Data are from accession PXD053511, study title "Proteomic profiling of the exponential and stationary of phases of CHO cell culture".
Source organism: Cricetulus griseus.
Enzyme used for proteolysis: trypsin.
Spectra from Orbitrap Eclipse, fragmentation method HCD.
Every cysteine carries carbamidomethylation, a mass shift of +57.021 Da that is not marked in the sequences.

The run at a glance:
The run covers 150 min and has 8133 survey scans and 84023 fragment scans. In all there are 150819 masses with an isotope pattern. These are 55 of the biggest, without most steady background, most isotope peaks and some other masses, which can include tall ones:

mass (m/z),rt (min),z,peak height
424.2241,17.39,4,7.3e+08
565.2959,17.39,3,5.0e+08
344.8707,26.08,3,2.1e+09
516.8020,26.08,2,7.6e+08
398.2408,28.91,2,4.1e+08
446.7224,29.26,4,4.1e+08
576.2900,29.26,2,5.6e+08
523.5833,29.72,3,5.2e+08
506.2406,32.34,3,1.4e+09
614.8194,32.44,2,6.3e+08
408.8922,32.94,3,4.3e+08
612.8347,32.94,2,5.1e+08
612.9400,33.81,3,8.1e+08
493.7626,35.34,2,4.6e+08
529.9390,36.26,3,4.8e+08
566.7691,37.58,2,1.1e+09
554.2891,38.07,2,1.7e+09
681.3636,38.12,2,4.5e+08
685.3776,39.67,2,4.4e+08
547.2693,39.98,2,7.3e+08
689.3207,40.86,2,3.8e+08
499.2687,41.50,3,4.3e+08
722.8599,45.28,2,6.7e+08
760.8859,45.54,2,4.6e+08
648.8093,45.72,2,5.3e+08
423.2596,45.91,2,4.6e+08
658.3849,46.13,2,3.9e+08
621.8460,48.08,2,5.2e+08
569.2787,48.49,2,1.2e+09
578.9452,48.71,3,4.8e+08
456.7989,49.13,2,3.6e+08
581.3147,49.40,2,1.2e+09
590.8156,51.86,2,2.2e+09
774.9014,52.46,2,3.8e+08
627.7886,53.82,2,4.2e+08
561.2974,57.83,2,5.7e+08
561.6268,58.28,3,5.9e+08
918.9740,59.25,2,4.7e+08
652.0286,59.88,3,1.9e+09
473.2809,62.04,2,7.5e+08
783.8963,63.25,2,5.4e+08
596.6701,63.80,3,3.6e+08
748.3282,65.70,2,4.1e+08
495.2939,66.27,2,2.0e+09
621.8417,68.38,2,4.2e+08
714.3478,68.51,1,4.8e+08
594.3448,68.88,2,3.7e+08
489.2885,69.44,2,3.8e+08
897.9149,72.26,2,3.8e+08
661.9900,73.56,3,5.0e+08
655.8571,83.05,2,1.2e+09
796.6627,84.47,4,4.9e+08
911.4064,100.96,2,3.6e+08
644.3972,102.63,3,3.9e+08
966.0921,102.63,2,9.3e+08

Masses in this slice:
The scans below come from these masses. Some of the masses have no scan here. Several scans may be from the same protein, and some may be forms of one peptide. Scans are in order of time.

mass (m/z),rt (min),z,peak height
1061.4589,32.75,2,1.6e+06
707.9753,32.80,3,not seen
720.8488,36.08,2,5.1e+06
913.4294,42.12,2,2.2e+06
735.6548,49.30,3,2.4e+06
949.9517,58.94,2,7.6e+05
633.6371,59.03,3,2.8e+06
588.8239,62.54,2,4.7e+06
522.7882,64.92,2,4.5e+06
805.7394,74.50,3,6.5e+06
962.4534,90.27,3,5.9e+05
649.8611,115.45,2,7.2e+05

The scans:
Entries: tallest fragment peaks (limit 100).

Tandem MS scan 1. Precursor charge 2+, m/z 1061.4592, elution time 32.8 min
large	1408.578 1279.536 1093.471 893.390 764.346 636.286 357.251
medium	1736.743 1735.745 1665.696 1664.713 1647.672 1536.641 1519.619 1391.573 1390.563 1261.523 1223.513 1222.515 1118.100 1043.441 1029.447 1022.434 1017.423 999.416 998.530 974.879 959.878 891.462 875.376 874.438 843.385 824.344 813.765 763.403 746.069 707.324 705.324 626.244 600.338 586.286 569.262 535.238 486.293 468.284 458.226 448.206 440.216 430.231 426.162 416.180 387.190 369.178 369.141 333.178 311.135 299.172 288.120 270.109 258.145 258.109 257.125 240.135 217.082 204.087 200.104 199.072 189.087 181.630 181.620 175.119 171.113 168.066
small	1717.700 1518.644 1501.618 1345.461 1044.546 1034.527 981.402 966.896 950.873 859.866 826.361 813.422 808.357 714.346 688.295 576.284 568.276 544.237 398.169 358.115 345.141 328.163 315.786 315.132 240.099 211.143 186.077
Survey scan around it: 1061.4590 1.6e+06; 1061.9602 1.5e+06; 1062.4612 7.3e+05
Labelled peaks: [(333.178, "y3 +GEK"), (448.206, "y4 +D"), (535.238, "y5 +S"), (636.286, "y6 +T"), (707.324, "y7 +A"), (764.346, "y8 +G"), (893.390, "y9 +E"), (1022.434, "y10 +E"), (1093.471, "y11 +A"), (1222.515, "y12 +E"), (1279.536, "y13 +G"), (1408.578, "y14 +E"), (1536.641, "y15 +Q"), (1735.745, "y17 +AQ"), (171.113, "b2 +GL"), (258.145, "b3 +S"), (387.190, "b4 +E"), (458.226, "b5 +A"), (586.286, "b6 +Q"), (714.346, "b7 +Q"), (843.385, "b8 +E"), (1029.447, "b10 +GE"), (875.376, "y9-H2O"), (1261.523, "y13-H2O"), (1390.563, "y14-H2O"), (1519.619, "y15-NH3"), (1647.672, "y16-NH3"), (824.344, "y16-NH3^2"), (859.866, "y17-NH3^2"), (240.135, "b3-H2O"), (369.178, "b4-H2O"), (440.216, "b5-H2O"), (568.276, "b6-H2O"), (569.262, "b6-NH3"), (826.361, "b8-NH3"), (430.231, "a5"), (189.087, "int TS"), (199.072, "int SE-H2O"), (200.104, "int AQ"), (217.082, "int SE"), (240.099, "int QE-H2O"), (257.125, "int QQ"), (258.109, "int QE"), (270.109, "int SEA-H2O"), (288.120, "int SEA"), (315.132, "int QEG"), (328.163, "int AQQ"), (416.180, "int SEAQ"), (1391.573, "y14-H2O isotope"), (1736.743, "y17 isotope")]
Top hit: GLSEAQQEGEAEEGATSDGEK
How sure: firm
From: A kinase anchor protein 12 (Akap12, A0A8C2MXL0)

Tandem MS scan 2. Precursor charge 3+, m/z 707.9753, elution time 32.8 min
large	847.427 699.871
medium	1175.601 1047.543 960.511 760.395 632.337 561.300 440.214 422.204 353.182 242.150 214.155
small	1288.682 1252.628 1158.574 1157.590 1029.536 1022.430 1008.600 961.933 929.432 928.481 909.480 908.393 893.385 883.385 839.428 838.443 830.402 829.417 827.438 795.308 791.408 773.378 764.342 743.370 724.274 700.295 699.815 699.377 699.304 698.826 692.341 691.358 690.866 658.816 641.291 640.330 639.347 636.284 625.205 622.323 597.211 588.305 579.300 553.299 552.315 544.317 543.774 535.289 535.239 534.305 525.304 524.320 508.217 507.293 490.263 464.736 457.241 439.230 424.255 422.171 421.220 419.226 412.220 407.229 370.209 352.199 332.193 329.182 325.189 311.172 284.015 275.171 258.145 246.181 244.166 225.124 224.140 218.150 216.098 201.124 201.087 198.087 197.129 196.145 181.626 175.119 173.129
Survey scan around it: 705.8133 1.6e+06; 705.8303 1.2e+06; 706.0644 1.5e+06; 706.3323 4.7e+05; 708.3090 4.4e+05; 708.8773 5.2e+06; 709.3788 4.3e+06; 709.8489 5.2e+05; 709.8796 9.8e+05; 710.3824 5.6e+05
The same neutral mass as scan 1, at another charge and at about the same time. Recurring here: scan 1's b3, y5, y6, y8, y9 and y10.
Labelled peaks: [(535.239, "y5"), (636.284, "y6 +T"), (764.342, "y8 +GA"), (893.385, "y9 +E"), (1022.430, "y10 +E"), (258.145, "b3 +GLS"), (440.214, "b5-H2O"), (883.385, "b9-NH3")]
Top hit: GLSEAQQEGEAEEGATSDGEK
How sure: good
From: A kinase anchor protein 12 (Akap12, A0A8C2MXL0)
Probably mixed in: QLQSISQAAASGGAK (2+), giving y2 218.150, b2 242.150, y3 275.171, y4 332.193, b3 370.209, y5 419.226, b4 457.241, y6 490.263, y7 561.300, y8 632.337, y9 760.395, y10 847.427, y11 960.511, y12 1047.543, y13 1175.601, y14 1288.682

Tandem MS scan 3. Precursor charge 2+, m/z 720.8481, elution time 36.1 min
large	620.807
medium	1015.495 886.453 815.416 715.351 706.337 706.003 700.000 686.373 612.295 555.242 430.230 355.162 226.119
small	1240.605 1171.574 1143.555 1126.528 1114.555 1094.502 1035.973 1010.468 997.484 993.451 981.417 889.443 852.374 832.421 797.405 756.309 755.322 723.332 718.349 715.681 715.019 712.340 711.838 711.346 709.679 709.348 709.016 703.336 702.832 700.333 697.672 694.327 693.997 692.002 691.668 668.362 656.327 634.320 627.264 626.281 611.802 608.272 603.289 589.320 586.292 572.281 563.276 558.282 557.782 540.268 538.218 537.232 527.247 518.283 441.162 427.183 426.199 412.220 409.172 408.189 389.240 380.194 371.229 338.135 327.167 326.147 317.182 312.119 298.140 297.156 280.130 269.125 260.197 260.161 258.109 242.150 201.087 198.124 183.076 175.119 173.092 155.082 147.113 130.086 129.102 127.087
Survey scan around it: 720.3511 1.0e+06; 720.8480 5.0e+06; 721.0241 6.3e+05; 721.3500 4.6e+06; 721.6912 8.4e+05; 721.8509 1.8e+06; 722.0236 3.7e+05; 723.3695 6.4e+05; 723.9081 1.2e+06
Labelled peaks: [(147.113, "y1 +K"), (260.197, "y2 +L"), (389.240, "y3 +E"), (518.283, "y4 +E"), (589.320, "y5 +A"), (686.373, "y6 +P"), (815.416, "y7 +E"), (886.453, "y8 +A"), (1015.495, "y9 +E"), (1143.555, "y10 +Q"), (572.281, "y10^2"), (1240.605, "y11 +P"), (620.807, "y11^2"), (656.327, "y12^2 +A"), (201.087, "b2 +EA"), (298.140, "b3 +P"), (426.199, "b4 +Q"), (555.242, "b5 +E"), (626.281, "b6 +A"), (755.322, "b7 +E"), (852.374, "b8 +P"), (129.102, "y1-H2O"), (130.086, "y1-NH3"), (371.229, "y3-H2O"), (668.362, "y6-H2O"), (797.405, "y7-H2O"), (997.484, "y9-H2O"), (1126.528, "y10-NH3"), (563.276, "y10-H2O^2"), (611.802, "y11-H2O^2"), (612.295, "y11-NH3^2"), (183.076, "b2-H2O"), (280.130, "b3-H2O"), (408.189, "b4-H2O"), (409.172, "b4-NH3"), (537.232, "b5-H2O"), (538.218, "b5-NH3"), (608.272, "b6-H2O"), (173.092, "a2"), (527.247, "a5"), (711.838, "precursor-H2O^2"), (712.340, "precursor-NH3^2"), (198.124, "int PQ-CO"), (226.119, "int PQ"), (258.109, "int QE"), (297.156, "int APQ"), (355.162, "int PQE"), (427.183, "int EAEP"), (540.268, "int PAEEL")]
Top hit: EAPQEAEPAEELK
How sure: firm
From: A kinase anchor protein 12 (Akap12, A0A8C2MXL0)

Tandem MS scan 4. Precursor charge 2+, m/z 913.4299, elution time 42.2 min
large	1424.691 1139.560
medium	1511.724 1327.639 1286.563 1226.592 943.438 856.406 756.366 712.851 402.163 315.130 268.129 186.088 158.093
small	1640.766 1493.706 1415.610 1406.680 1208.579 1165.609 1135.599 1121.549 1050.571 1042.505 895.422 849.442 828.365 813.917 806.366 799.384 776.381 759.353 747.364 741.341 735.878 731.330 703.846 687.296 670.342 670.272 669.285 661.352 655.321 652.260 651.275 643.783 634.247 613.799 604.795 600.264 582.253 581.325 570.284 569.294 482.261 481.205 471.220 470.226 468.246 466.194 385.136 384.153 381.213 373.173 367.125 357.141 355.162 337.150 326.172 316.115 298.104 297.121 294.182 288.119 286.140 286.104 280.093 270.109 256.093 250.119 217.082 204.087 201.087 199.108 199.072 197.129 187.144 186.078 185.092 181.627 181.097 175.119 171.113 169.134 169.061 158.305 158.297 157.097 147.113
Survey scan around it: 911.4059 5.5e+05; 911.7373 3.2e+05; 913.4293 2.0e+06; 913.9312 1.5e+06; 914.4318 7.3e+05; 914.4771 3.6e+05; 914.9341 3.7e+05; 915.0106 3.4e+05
Labelled peaks: [(147.113, "y1 +K"), (294.182, "y2 +F"), (381.213, "y3 +S"), (468.246, "y4 +S"), (569.294, "y5 +T"), (670.342, "y6 +T"), (799.384, "y7 +E"), (856.406, "y8 +G"), (943.438, "y9 +S"), (1042.505, "y10 +V"), (1139.560, "y11 +P"), (570.284, "y11^2"), (1226.592, "y12 +S"), (613.799, "y12^2"), (1327.639, "y13 +T"), (1424.691, "y14 +P"), (712.851, "y14^2"), (1511.724, "y15 +S"), (756.366, "y15^2"), (1640.766, "y16 +E"), (186.088, "b2 +NA"), (315.130, "b3 +E"), (402.163, "b4 +S"), (600.264, "b6 +PT"), (687.296, "b7 +S"), (1121.549, "y11-H2O"), (1208.579, "y12-H2O"), (604.795, "y12-H2O^2"), (655.321, "y13-H2O^2"), (1406.680, "y14-H2O"), (703.846, "y14-H2O^2"), (1493.706, "y15-H2O"), (747.364, "y15-H2O^2"), (169.061, "b2-NH3"), (297.121, "b3-H2O"), (298.104, "b3-NH3"), (384.153, "b4-H2O"), (385.136, "b4-NH3"), (481.205, "b5-H2O"), (582.253, "b6-H2O"), (669.285, "b7-H2O"), (670.272, "b7-NH3"), (158.093, "a2"), (157.097, "int SP-CO"), (169.134, "int PV-CO"), (171.113, "int PT-CO"), (181.097, "int PT-H2O"), (185.092, "int SP"), (197.129, "int PV"), (199.072, "int ES-H2O"), (199.108, "int PT"), (201.087, "int AE"), (217.082, "int ES"), (268.129, "int SPT-H2O"), (270.109, "int AES-H2O"), (286.140, "int SPT"), (288.119, "int AES"), (373.173, "int SPTS"), (470.226, "int PVSGE"), (482.261, "int PTSPV")]
Top hit: NAESPTSPVSGETTSSFK
How sure: firm
From: A kinase anchor protein 12 (Akap12, A0A8C2MXL0)

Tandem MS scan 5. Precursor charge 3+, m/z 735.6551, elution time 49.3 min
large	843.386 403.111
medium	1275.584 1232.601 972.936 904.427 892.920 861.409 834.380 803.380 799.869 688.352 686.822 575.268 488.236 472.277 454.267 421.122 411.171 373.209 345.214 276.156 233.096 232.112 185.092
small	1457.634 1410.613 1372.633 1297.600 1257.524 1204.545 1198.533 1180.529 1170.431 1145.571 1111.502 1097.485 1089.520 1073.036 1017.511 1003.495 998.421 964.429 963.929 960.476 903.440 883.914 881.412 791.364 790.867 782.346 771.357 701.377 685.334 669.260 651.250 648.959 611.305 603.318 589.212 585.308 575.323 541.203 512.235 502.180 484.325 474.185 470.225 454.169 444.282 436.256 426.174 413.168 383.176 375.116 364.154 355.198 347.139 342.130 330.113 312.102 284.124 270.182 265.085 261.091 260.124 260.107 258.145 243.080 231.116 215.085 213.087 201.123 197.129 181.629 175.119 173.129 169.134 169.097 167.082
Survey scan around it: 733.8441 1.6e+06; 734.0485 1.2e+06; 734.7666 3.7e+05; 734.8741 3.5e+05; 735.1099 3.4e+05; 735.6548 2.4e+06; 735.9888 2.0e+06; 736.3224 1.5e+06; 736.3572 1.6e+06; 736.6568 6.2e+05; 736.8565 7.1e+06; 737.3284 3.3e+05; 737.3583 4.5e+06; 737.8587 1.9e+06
Labelled peaks: [(276.156, "y2 +EK"), (488.236, "y4 +PD"), (575.268, "y5 +S"), (688.352, "y6 +L"), (803.380, "y7 +D"), (904.427, "y8 +T"), (1017.511, "y9 +L"), (1145.571, "y10 +Q"), (1232.601, "y11 +S"), (685.334, "y12^2 +H"), (771.357, "y14^2 +GD"), (799.869, "y15^2 +G"), (843.386, "y16^2 +S"), (892.920, "y17^2 +V"), (972.936, "y18^2 +C"), (648.959, "y18^3"), (261.091, "b2 +EM"), (421.122, "b3 +C"), (258.145, "y2-H2O"), (470.225, "y4-H2O"), (790.867, "y15-H2O^2"), (791.364, "y15-NH3^2"), (834.380, "y16-H2O^2"), (883.914, "y17-H2O^2"), (963.929, "y18-H2O^2"), (964.429, "y18-NH3^2"), (243.080, "b2-H2O"), (403.111, "b3-H2O"), (502.180, "b4-H2O"), (589.212, "b5-H2O"), (1170.431, "b11-H2O"), (233.096, "a2"), (167.082, "int SP-H2O"), (173.129, "int LS-CO"), (185.092, "int SP"), (201.123, "int LS"), (213.087, "int PD"), (232.112, "int CV-CO"), (260.107, "int CV"), (342.130, "int PDE"), (347.139, "int CVS")]
Top hit: EMCVSGGDHSQLTDLSPDEK
How sure: firm
From: A kinase anchor protein 12 (Akap12, A0A8C2MXL0)

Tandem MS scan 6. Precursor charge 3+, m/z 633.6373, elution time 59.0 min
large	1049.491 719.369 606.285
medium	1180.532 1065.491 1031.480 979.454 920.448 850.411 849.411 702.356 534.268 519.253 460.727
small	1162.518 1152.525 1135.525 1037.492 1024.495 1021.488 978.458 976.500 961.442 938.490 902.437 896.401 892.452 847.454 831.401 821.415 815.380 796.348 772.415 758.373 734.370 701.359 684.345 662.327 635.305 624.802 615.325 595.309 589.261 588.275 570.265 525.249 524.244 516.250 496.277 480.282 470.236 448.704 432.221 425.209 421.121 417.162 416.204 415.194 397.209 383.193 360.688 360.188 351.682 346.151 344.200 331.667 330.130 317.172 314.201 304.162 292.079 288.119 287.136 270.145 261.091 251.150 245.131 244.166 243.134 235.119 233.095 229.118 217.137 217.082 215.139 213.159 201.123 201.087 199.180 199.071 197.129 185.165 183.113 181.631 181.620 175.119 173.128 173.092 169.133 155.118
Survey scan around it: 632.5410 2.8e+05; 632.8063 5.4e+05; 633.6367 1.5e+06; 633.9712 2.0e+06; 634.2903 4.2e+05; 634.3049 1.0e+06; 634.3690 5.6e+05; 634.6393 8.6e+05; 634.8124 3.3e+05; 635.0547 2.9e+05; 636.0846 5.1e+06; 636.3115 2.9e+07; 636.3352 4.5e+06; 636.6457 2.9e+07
Labelled peaks: [(175.119, "y1 +R"), (304.162, "y2 +E"), (432.221, "y3 +Q"), (519.253, "y4 +S"), (606.285, "y5 +S"), (719.369, "y6 +L"), (360.188, "y6^2"), (850.411, "y7 +M"), (979.454, "y8 +E"), (235.119, "b2 +HP"), (534.268, "b5 +EGI"), (317.172, "b6^2 +V"), (360.688, "b7^2 +S"), (849.411, "b8 +E"), (425.209, "b8^2"), (920.448, "b9 +A"), (460.727, "b9^2"), (1049.491, "b10 +E"), (525.249, "b10^2"), (1180.532, "b11 +M"), (287.136, "y2-NH3"), (415.194, "y3-NH3"), (588.275, "y5-H2O"), (589.261, "y5-NH3"), (701.359, "y6-H2O"), (961.442, "y8-H2O"), (346.151, "b3-H2O"), (615.325, "b6-H2O"), (702.356, "b7-H2O"), (351.682, "b7-H2O^2"), (831.401, "b8-H2O"), (416.204, "b8-H2O^2"), (902.437, "b9-H2O"), (1031.480, "b10-H2O"), (1162.518, "b11-H2O"), (821.415, "a8"), (892.452, "a9"), (173.092, "int EA-CO"), (185.165, "int IV-CO"), (199.071, "int SE-H2O"), (201.087, "int EA"), (213.159, "int IV"), (217.082, "int SE"), (217.137, "int ML-CO"), (233.095, "int EM-CO"), (245.131, "int ML"), (261.091, "int EM"), (288.119, "int SEA"), (330.130, "int EAE"), (397.209, "int PEGI"), (417.162, "int SEAE"), (496.277, "int PEGIV")]
Top hit: HPEGIVSEAEMLSSQER
How sure: firm
From: A kinase anchor protein 12 (Akap12, A0A8C2MXL0)
Probably mixed in: LSSGYYDFSVK (2+), giving b2 201.123, y4 480.282, y5 595.309, y6 758.373, y8 978.458, y9 1065.491, y10 1152.525

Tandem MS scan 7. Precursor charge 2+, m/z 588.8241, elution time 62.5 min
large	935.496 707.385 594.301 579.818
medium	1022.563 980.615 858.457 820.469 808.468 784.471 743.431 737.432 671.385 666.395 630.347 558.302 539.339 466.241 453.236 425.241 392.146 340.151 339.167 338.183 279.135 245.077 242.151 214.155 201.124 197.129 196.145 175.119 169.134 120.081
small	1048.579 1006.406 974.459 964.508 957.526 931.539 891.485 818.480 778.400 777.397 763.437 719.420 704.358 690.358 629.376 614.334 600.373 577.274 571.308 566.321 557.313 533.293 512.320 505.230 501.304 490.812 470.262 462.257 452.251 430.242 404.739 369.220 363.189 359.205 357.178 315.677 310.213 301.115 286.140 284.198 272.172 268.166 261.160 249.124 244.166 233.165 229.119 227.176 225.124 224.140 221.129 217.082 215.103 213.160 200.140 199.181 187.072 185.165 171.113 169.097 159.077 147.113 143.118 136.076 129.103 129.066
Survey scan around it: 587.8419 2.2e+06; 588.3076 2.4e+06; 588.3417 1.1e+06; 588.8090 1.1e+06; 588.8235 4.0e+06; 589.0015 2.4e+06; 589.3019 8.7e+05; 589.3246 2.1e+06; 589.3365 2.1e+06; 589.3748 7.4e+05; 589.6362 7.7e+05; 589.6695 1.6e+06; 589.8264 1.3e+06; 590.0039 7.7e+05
Labelled peaks: [(175.119, "y1 +R"), (338.183, "y2 +Y"), (466.241, "y3 +Q"), (594.301, "y4 +Q"), (707.385, "y5 +L"), (820.469, "y6 +L"), (935.496, "y7 +D"), (1048.579, "y8 +I"), (242.151, "b2 +QI"), (357.178, "b3 +D"), (470.262, "b4 +L"), (577.274, "y4-NH3"), (690.358, "y5-NH3"), (224.140, "b2-H2O"), (225.124, "b2-NH3"), (339.167, "b3-H2O"), (340.151, "b3-NH3"), (452.251, "b4-H2O"), (453.236, "b4-NH3"), (566.321, "b5-NH3"), (214.155, "a2"), (579.818, "precursor-H2O^2"), (136.076, "imm. Y")]
Top hit: QIDLLQQYR
How sure: firm
From: Structural maintenance of chromosomes flexible hinge domain-containing protein 1 (Smchd1, A0A9J7F898)
Probably mixed in: KGVNLPGAAVDLPAVSEK (3+), giving y1 147.113, y3 363.189, y4 462.257, b5 512.320, y5 533.293, y6 630.347, b7 666.395, b8 737.432, y7 743.431, b9 808.468, y8 858.457, y9 957.526, b11 1022.563

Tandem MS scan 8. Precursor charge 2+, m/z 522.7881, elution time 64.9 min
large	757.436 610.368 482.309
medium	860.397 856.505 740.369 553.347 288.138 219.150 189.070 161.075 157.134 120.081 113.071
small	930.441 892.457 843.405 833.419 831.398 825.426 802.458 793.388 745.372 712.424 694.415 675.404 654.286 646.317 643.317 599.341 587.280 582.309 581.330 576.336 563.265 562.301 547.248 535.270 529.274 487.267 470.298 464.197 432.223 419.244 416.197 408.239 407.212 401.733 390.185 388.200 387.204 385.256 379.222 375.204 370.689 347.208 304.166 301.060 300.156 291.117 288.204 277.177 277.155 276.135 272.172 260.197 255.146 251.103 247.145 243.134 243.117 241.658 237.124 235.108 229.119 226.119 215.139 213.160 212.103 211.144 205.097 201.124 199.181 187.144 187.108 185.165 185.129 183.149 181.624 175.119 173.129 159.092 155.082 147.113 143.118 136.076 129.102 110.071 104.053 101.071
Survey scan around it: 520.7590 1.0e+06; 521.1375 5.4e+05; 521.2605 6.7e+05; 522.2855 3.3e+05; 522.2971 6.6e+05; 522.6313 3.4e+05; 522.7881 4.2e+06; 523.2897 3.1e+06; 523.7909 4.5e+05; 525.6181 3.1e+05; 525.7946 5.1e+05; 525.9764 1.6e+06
Labelled peaks: [(175.119, "y1 +R"), (272.172, "y2 +P"), (385.256, "y3 +I"), (482.309, "y4 +P"), (553.347, "y5 +A"), (277.177, "y5^2"), (610.368, "y6 +G"), (757.436, "y7 +F"), (379.222, "y7^2"), (856.505, "y8 +V"), (189.070, "b2 +GM"), (288.138, "b3 +V"), (563.265, "b6 +FGA"), (255.146, "y2-NH3"), (161.075, "a2"), (535.270, "a6"), (183.149, "int PI-CO"), (205.097, "int FG"), (211.144, "int PI"), (219.150, "int VF-CO"), (226.119, "int GAP"), (247.145, "int VF"), (276.135, "int FGA"), (304.166, "int VFG"), (375.204, "int VFGA"), (104.053, "imm. M"), (120.081, "imm. F")]
Top hit: GMVFGAPIPR
How sure: firm
From: Structural maintenance of chromosomes flexible hinge domain-containing protein 1 (Smchd1, A0A9J7F898)
Probably mixed in: ELKIDIIPNPQER (3+), giving b2 243.134, y3 432.223, y4 529.274, b5 599.341, y5 643.317, b6 712.424, y6 740.369

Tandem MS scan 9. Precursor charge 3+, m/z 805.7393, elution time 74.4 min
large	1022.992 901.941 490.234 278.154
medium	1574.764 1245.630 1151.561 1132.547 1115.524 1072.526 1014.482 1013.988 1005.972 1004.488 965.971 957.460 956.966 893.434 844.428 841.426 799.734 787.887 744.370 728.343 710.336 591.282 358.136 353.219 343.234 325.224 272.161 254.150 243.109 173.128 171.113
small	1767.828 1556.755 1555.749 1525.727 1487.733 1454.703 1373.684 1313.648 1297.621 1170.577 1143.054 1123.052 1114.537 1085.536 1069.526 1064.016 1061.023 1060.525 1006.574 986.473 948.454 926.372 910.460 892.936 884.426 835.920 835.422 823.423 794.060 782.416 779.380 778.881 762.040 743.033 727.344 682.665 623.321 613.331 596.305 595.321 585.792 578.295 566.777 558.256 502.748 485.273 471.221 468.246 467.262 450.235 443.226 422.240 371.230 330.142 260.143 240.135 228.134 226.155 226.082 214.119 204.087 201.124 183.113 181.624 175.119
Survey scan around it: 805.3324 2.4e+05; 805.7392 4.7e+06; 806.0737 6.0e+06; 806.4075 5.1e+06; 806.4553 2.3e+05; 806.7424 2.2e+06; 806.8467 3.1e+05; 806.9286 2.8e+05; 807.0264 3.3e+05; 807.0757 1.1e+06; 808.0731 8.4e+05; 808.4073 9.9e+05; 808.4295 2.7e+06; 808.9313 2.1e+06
Labelled peaks: [(278.154, "y2 +MK"), (490.234, "y4 +PD"), (591.282, "y5 +T"), (1004.488, "y8 +YLH"), (502.748, "y8^2"), (1132.547, "y9 +Q"), (566.777, "y9^2"), (1245.630, "y10 +L"), (623.321, "y10^2"), (1373.684, "y11 +Q"), (1487.733, "y12 +N"), (744.370, "y12^2"), (787.887, "y13^2 +S"), (844.428, "y14^2 +L"), (901.941, "y15^2 +D"), (965.971, "y16^2 +Q"), (1022.992, "y17^2 +N"), (1072.526, "y18^2 +V"), (1123.052, "y19^2 +T"), (1151.561, "y20^2 +G"), (171.113, "b2 +LG"), (272.161, "b3 +T"), (371.230, "b4 +V"), (485.273, "b5 +N"), (613.331, "b6 +Q"), (1170.577, "b11"), (1069.526, "b19^2"), (260.143, "y2-H2O"), (986.473, "y8-H2O"), (1114.537, "y9-H2O"), (1115.524, "y9-NH3"), (778.881, "y13-H2O^2"), (779.380, "y13-NH3^2"), (835.422, "y14-H2O^2"), (835.920, "y14-NH3^2"), (892.936, "y15-H2O^2"), (893.434, "y15-NH3^2"), (956.966, "y16-H2O^2"), (957.460, "y16-NH3^2"), (1013.988, "y17-H2O^2"), (1014.482, "y17-NH3^2"), (1064.016, "y18-NH3^2"), (1143.054, "y20-NH3^2"), (254.150, "b3-H2O"), (353.219, "b4-H2O"), (467.262, "b5-H2O"), (468.246, "b5-NH3"), (595.321, "b6-H2O"), (596.305, "b6-NH3"), (910.460, "b9-H2O"), (1060.525, "b19-H2O^2"), (1061.023, "b19-NH3^2"), (343.234, "a4"), (799.734, "precursor-H2O^3"), (173.128, "int TV-CO"), (183.113, "int TV-H2O"), (201.124, "int TV"), (214.119, "int VN"), (243.109, "int NQ"), (330.142, "int SNQ"), (358.136, "int NQD"), (443.226, "int TVNQ"), (471.221, "int NQDL")]
Top hit: LGTVNQDLSNQLQYLHTPDMK
How sure: firm
From: Structural maintenance of chromosomes flexible hinge domain-containing protein 1 (Smchd1, A0A9J7F898)

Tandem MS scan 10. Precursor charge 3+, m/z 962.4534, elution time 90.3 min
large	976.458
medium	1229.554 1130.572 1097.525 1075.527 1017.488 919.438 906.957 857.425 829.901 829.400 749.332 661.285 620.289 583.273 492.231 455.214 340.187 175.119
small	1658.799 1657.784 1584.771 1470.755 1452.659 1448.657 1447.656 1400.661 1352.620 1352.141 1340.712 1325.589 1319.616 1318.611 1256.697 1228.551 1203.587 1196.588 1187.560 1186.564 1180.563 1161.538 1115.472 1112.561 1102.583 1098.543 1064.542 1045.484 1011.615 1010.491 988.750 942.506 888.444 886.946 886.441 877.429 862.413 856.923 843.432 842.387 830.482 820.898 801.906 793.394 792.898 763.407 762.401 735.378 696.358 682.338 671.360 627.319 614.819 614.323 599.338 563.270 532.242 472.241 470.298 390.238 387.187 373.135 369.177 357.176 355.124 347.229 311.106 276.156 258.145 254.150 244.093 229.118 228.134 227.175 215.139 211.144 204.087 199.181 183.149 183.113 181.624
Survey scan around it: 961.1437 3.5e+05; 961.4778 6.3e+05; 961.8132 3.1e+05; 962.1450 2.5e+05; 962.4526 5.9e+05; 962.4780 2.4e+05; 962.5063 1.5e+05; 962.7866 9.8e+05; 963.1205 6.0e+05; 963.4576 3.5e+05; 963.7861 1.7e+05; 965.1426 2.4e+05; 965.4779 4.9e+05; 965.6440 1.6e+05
Labelled peaks: [(276.156, "y2 +EK"), (492.231, "y4 +SE"), (563.270, "y5 +A"), (620.289, "y6 +G"), (749.332, "y7 +E"), (862.413, "y8 +L"), (919.438, "y9 +G"), (976.458, "y10 +G"), (1075.527, "y11 +V"), (1203.587, "y12 +Q"), (1318.611, "y13 +D"), (1447.656, "y14 +E"), (1657.784, "y16 +PL"), (829.400, "y16^2"), (1115.472, "b9"), (1228.551, "b10 +L"), (258.145, "y2-H2O"), (387.187, "y3-H2O"), (1186.564, "y12-NH3"), (877.429, "y17-NH3^2"), (183.113, "b2-H3PO4"), (254.150, "b3-H3PO4"), (369.177, "b4-H3PO4"), (532.242, "b5-H3PO4"), (661.285, "b6-H3PO4"), (888.444, "b8-H3PO4"), (1017.488, "b9-H3PO4"), (1130.572, "b10-H3PO4"), (614.323, "b11-H3PO4^2"), (1340.712, "b12-H3PO4"), (735.378, "b13-H3PO4^2"), (1584.771, "b14-H3PO4"), (792.898, "b14-H3PO4^2"), (856.923, "b15-H3PO4^2"), (183.149, "int LP-CO"), (211.144, "int LP"), (228.134, "int QV"), (229.118, "int VE"), (244.093, "int DQ"), (340.187, "int ELP"), (355.124, "int EDQ-H2O"), (357.176, "int GGLE"), (373.135, "int EDQ"), (455.214, "int PLED"), (470.298, "int KVEL"), (583.273, "int PLEDQ"), (682.338, "int PLEDQV"), (793.394, "b14-H3PO4^2 isotope"), (829.901, "y16^2 isotope"), (1187.560, "y12-NH3 isotope"), (1319.616, "y13 isotope"), (1658.799, "y16 isotope")]
Top hit: LS[Phospho]ADYEKVELPLEDQVGGLEGASEEK
How sure: firm
From: A kinase anchor protein 12 (Akap12, A0A8C2MXL0)

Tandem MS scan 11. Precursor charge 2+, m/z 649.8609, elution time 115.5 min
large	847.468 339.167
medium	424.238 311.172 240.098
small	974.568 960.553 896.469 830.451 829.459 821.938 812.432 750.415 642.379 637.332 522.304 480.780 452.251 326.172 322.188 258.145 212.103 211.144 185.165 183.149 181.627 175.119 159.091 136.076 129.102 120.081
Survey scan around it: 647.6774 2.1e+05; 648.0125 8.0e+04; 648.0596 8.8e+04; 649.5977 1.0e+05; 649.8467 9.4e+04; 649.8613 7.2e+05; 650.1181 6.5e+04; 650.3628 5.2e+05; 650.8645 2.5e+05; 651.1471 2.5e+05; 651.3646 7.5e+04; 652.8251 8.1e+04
Labelled peaks: [(175.119, "y1 +R"), (322.188, "y2 +F"), (522.304, "y4 +SI"), (637.332, "y5 +D"), (750.415, "y6 +L"), (847.468, "y7 +P"), (424.238, "y7^2"), (960.553, "y8 +L"), (480.780, "y8^2"), (240.098, "b2 +[Gln->pyro-Glu]-QQ"), (339.167, "b3 +V"), (452.251, "b4 +L"), (829.459, "y7-H2O"), (212.103, "a2"), (311.172, "a3"), (183.149, "int LP-CO"), (211.144, "int LP"), (326.172, "int PLD"), (120.081, "imm. F")]
Top hit: [Gln->pyro-Glu]-QQVLPLDSIFR
How sure: firm
From: Structural maintenance of chromosomes flexible hinge domain-containing protein 1 (Smchd1, A0A9J7F898)

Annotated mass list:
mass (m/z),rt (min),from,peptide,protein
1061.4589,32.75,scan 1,GLSEAQQEGEAEEGATSDGEK,Akap12
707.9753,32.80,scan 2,GLSEAQQEGEAEEGATSDGEK,Akap12
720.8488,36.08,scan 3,EAPQEAEPAEELK,Akap12
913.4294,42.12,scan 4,NAESPTSPVSGETTSSFK,Akap12
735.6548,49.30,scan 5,EMCVSGGDHSQLTDLSPDEK,Akap12
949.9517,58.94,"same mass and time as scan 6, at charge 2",HPEGIVSEAEMLSSQER,Akap12
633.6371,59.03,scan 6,HPEGIVSEAEMLSSQER,Akap12
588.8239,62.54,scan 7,QIDLLQQYR,Smchd1
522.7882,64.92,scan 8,GMVFGAPIPR,Smchd1
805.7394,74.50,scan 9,LGTVNQDLSNQLQYLHTPDMK,Smchd1
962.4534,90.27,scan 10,LS[Phospho]ADYEKVELPLEDQVGGLEGASEEK,Akap12
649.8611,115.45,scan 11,[Gln->pyro-Glu]-QQVLPLDSIFR,Smchd1

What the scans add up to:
- Scans 1, 2, 3, 4, 5, 6 and 10: 6 peptides of A kinase anchor protein 12 (Akap12, A0A8C2MXL0). These scans cover residues 268-285, 355-380, 437-449, 452-471, 476-492 and 567-587 of its 1724 residues.
- Scans 7, 8, 9 and 11: 4 peptides of Structural maintenance of chromosomes flexible hinge domain-containing protein 1 (Smchd1, A0A9J7F898). These scans cover residues 1768-1778, 1885-1894, 1902-1910 and 1916-1936 of its 2003 residues.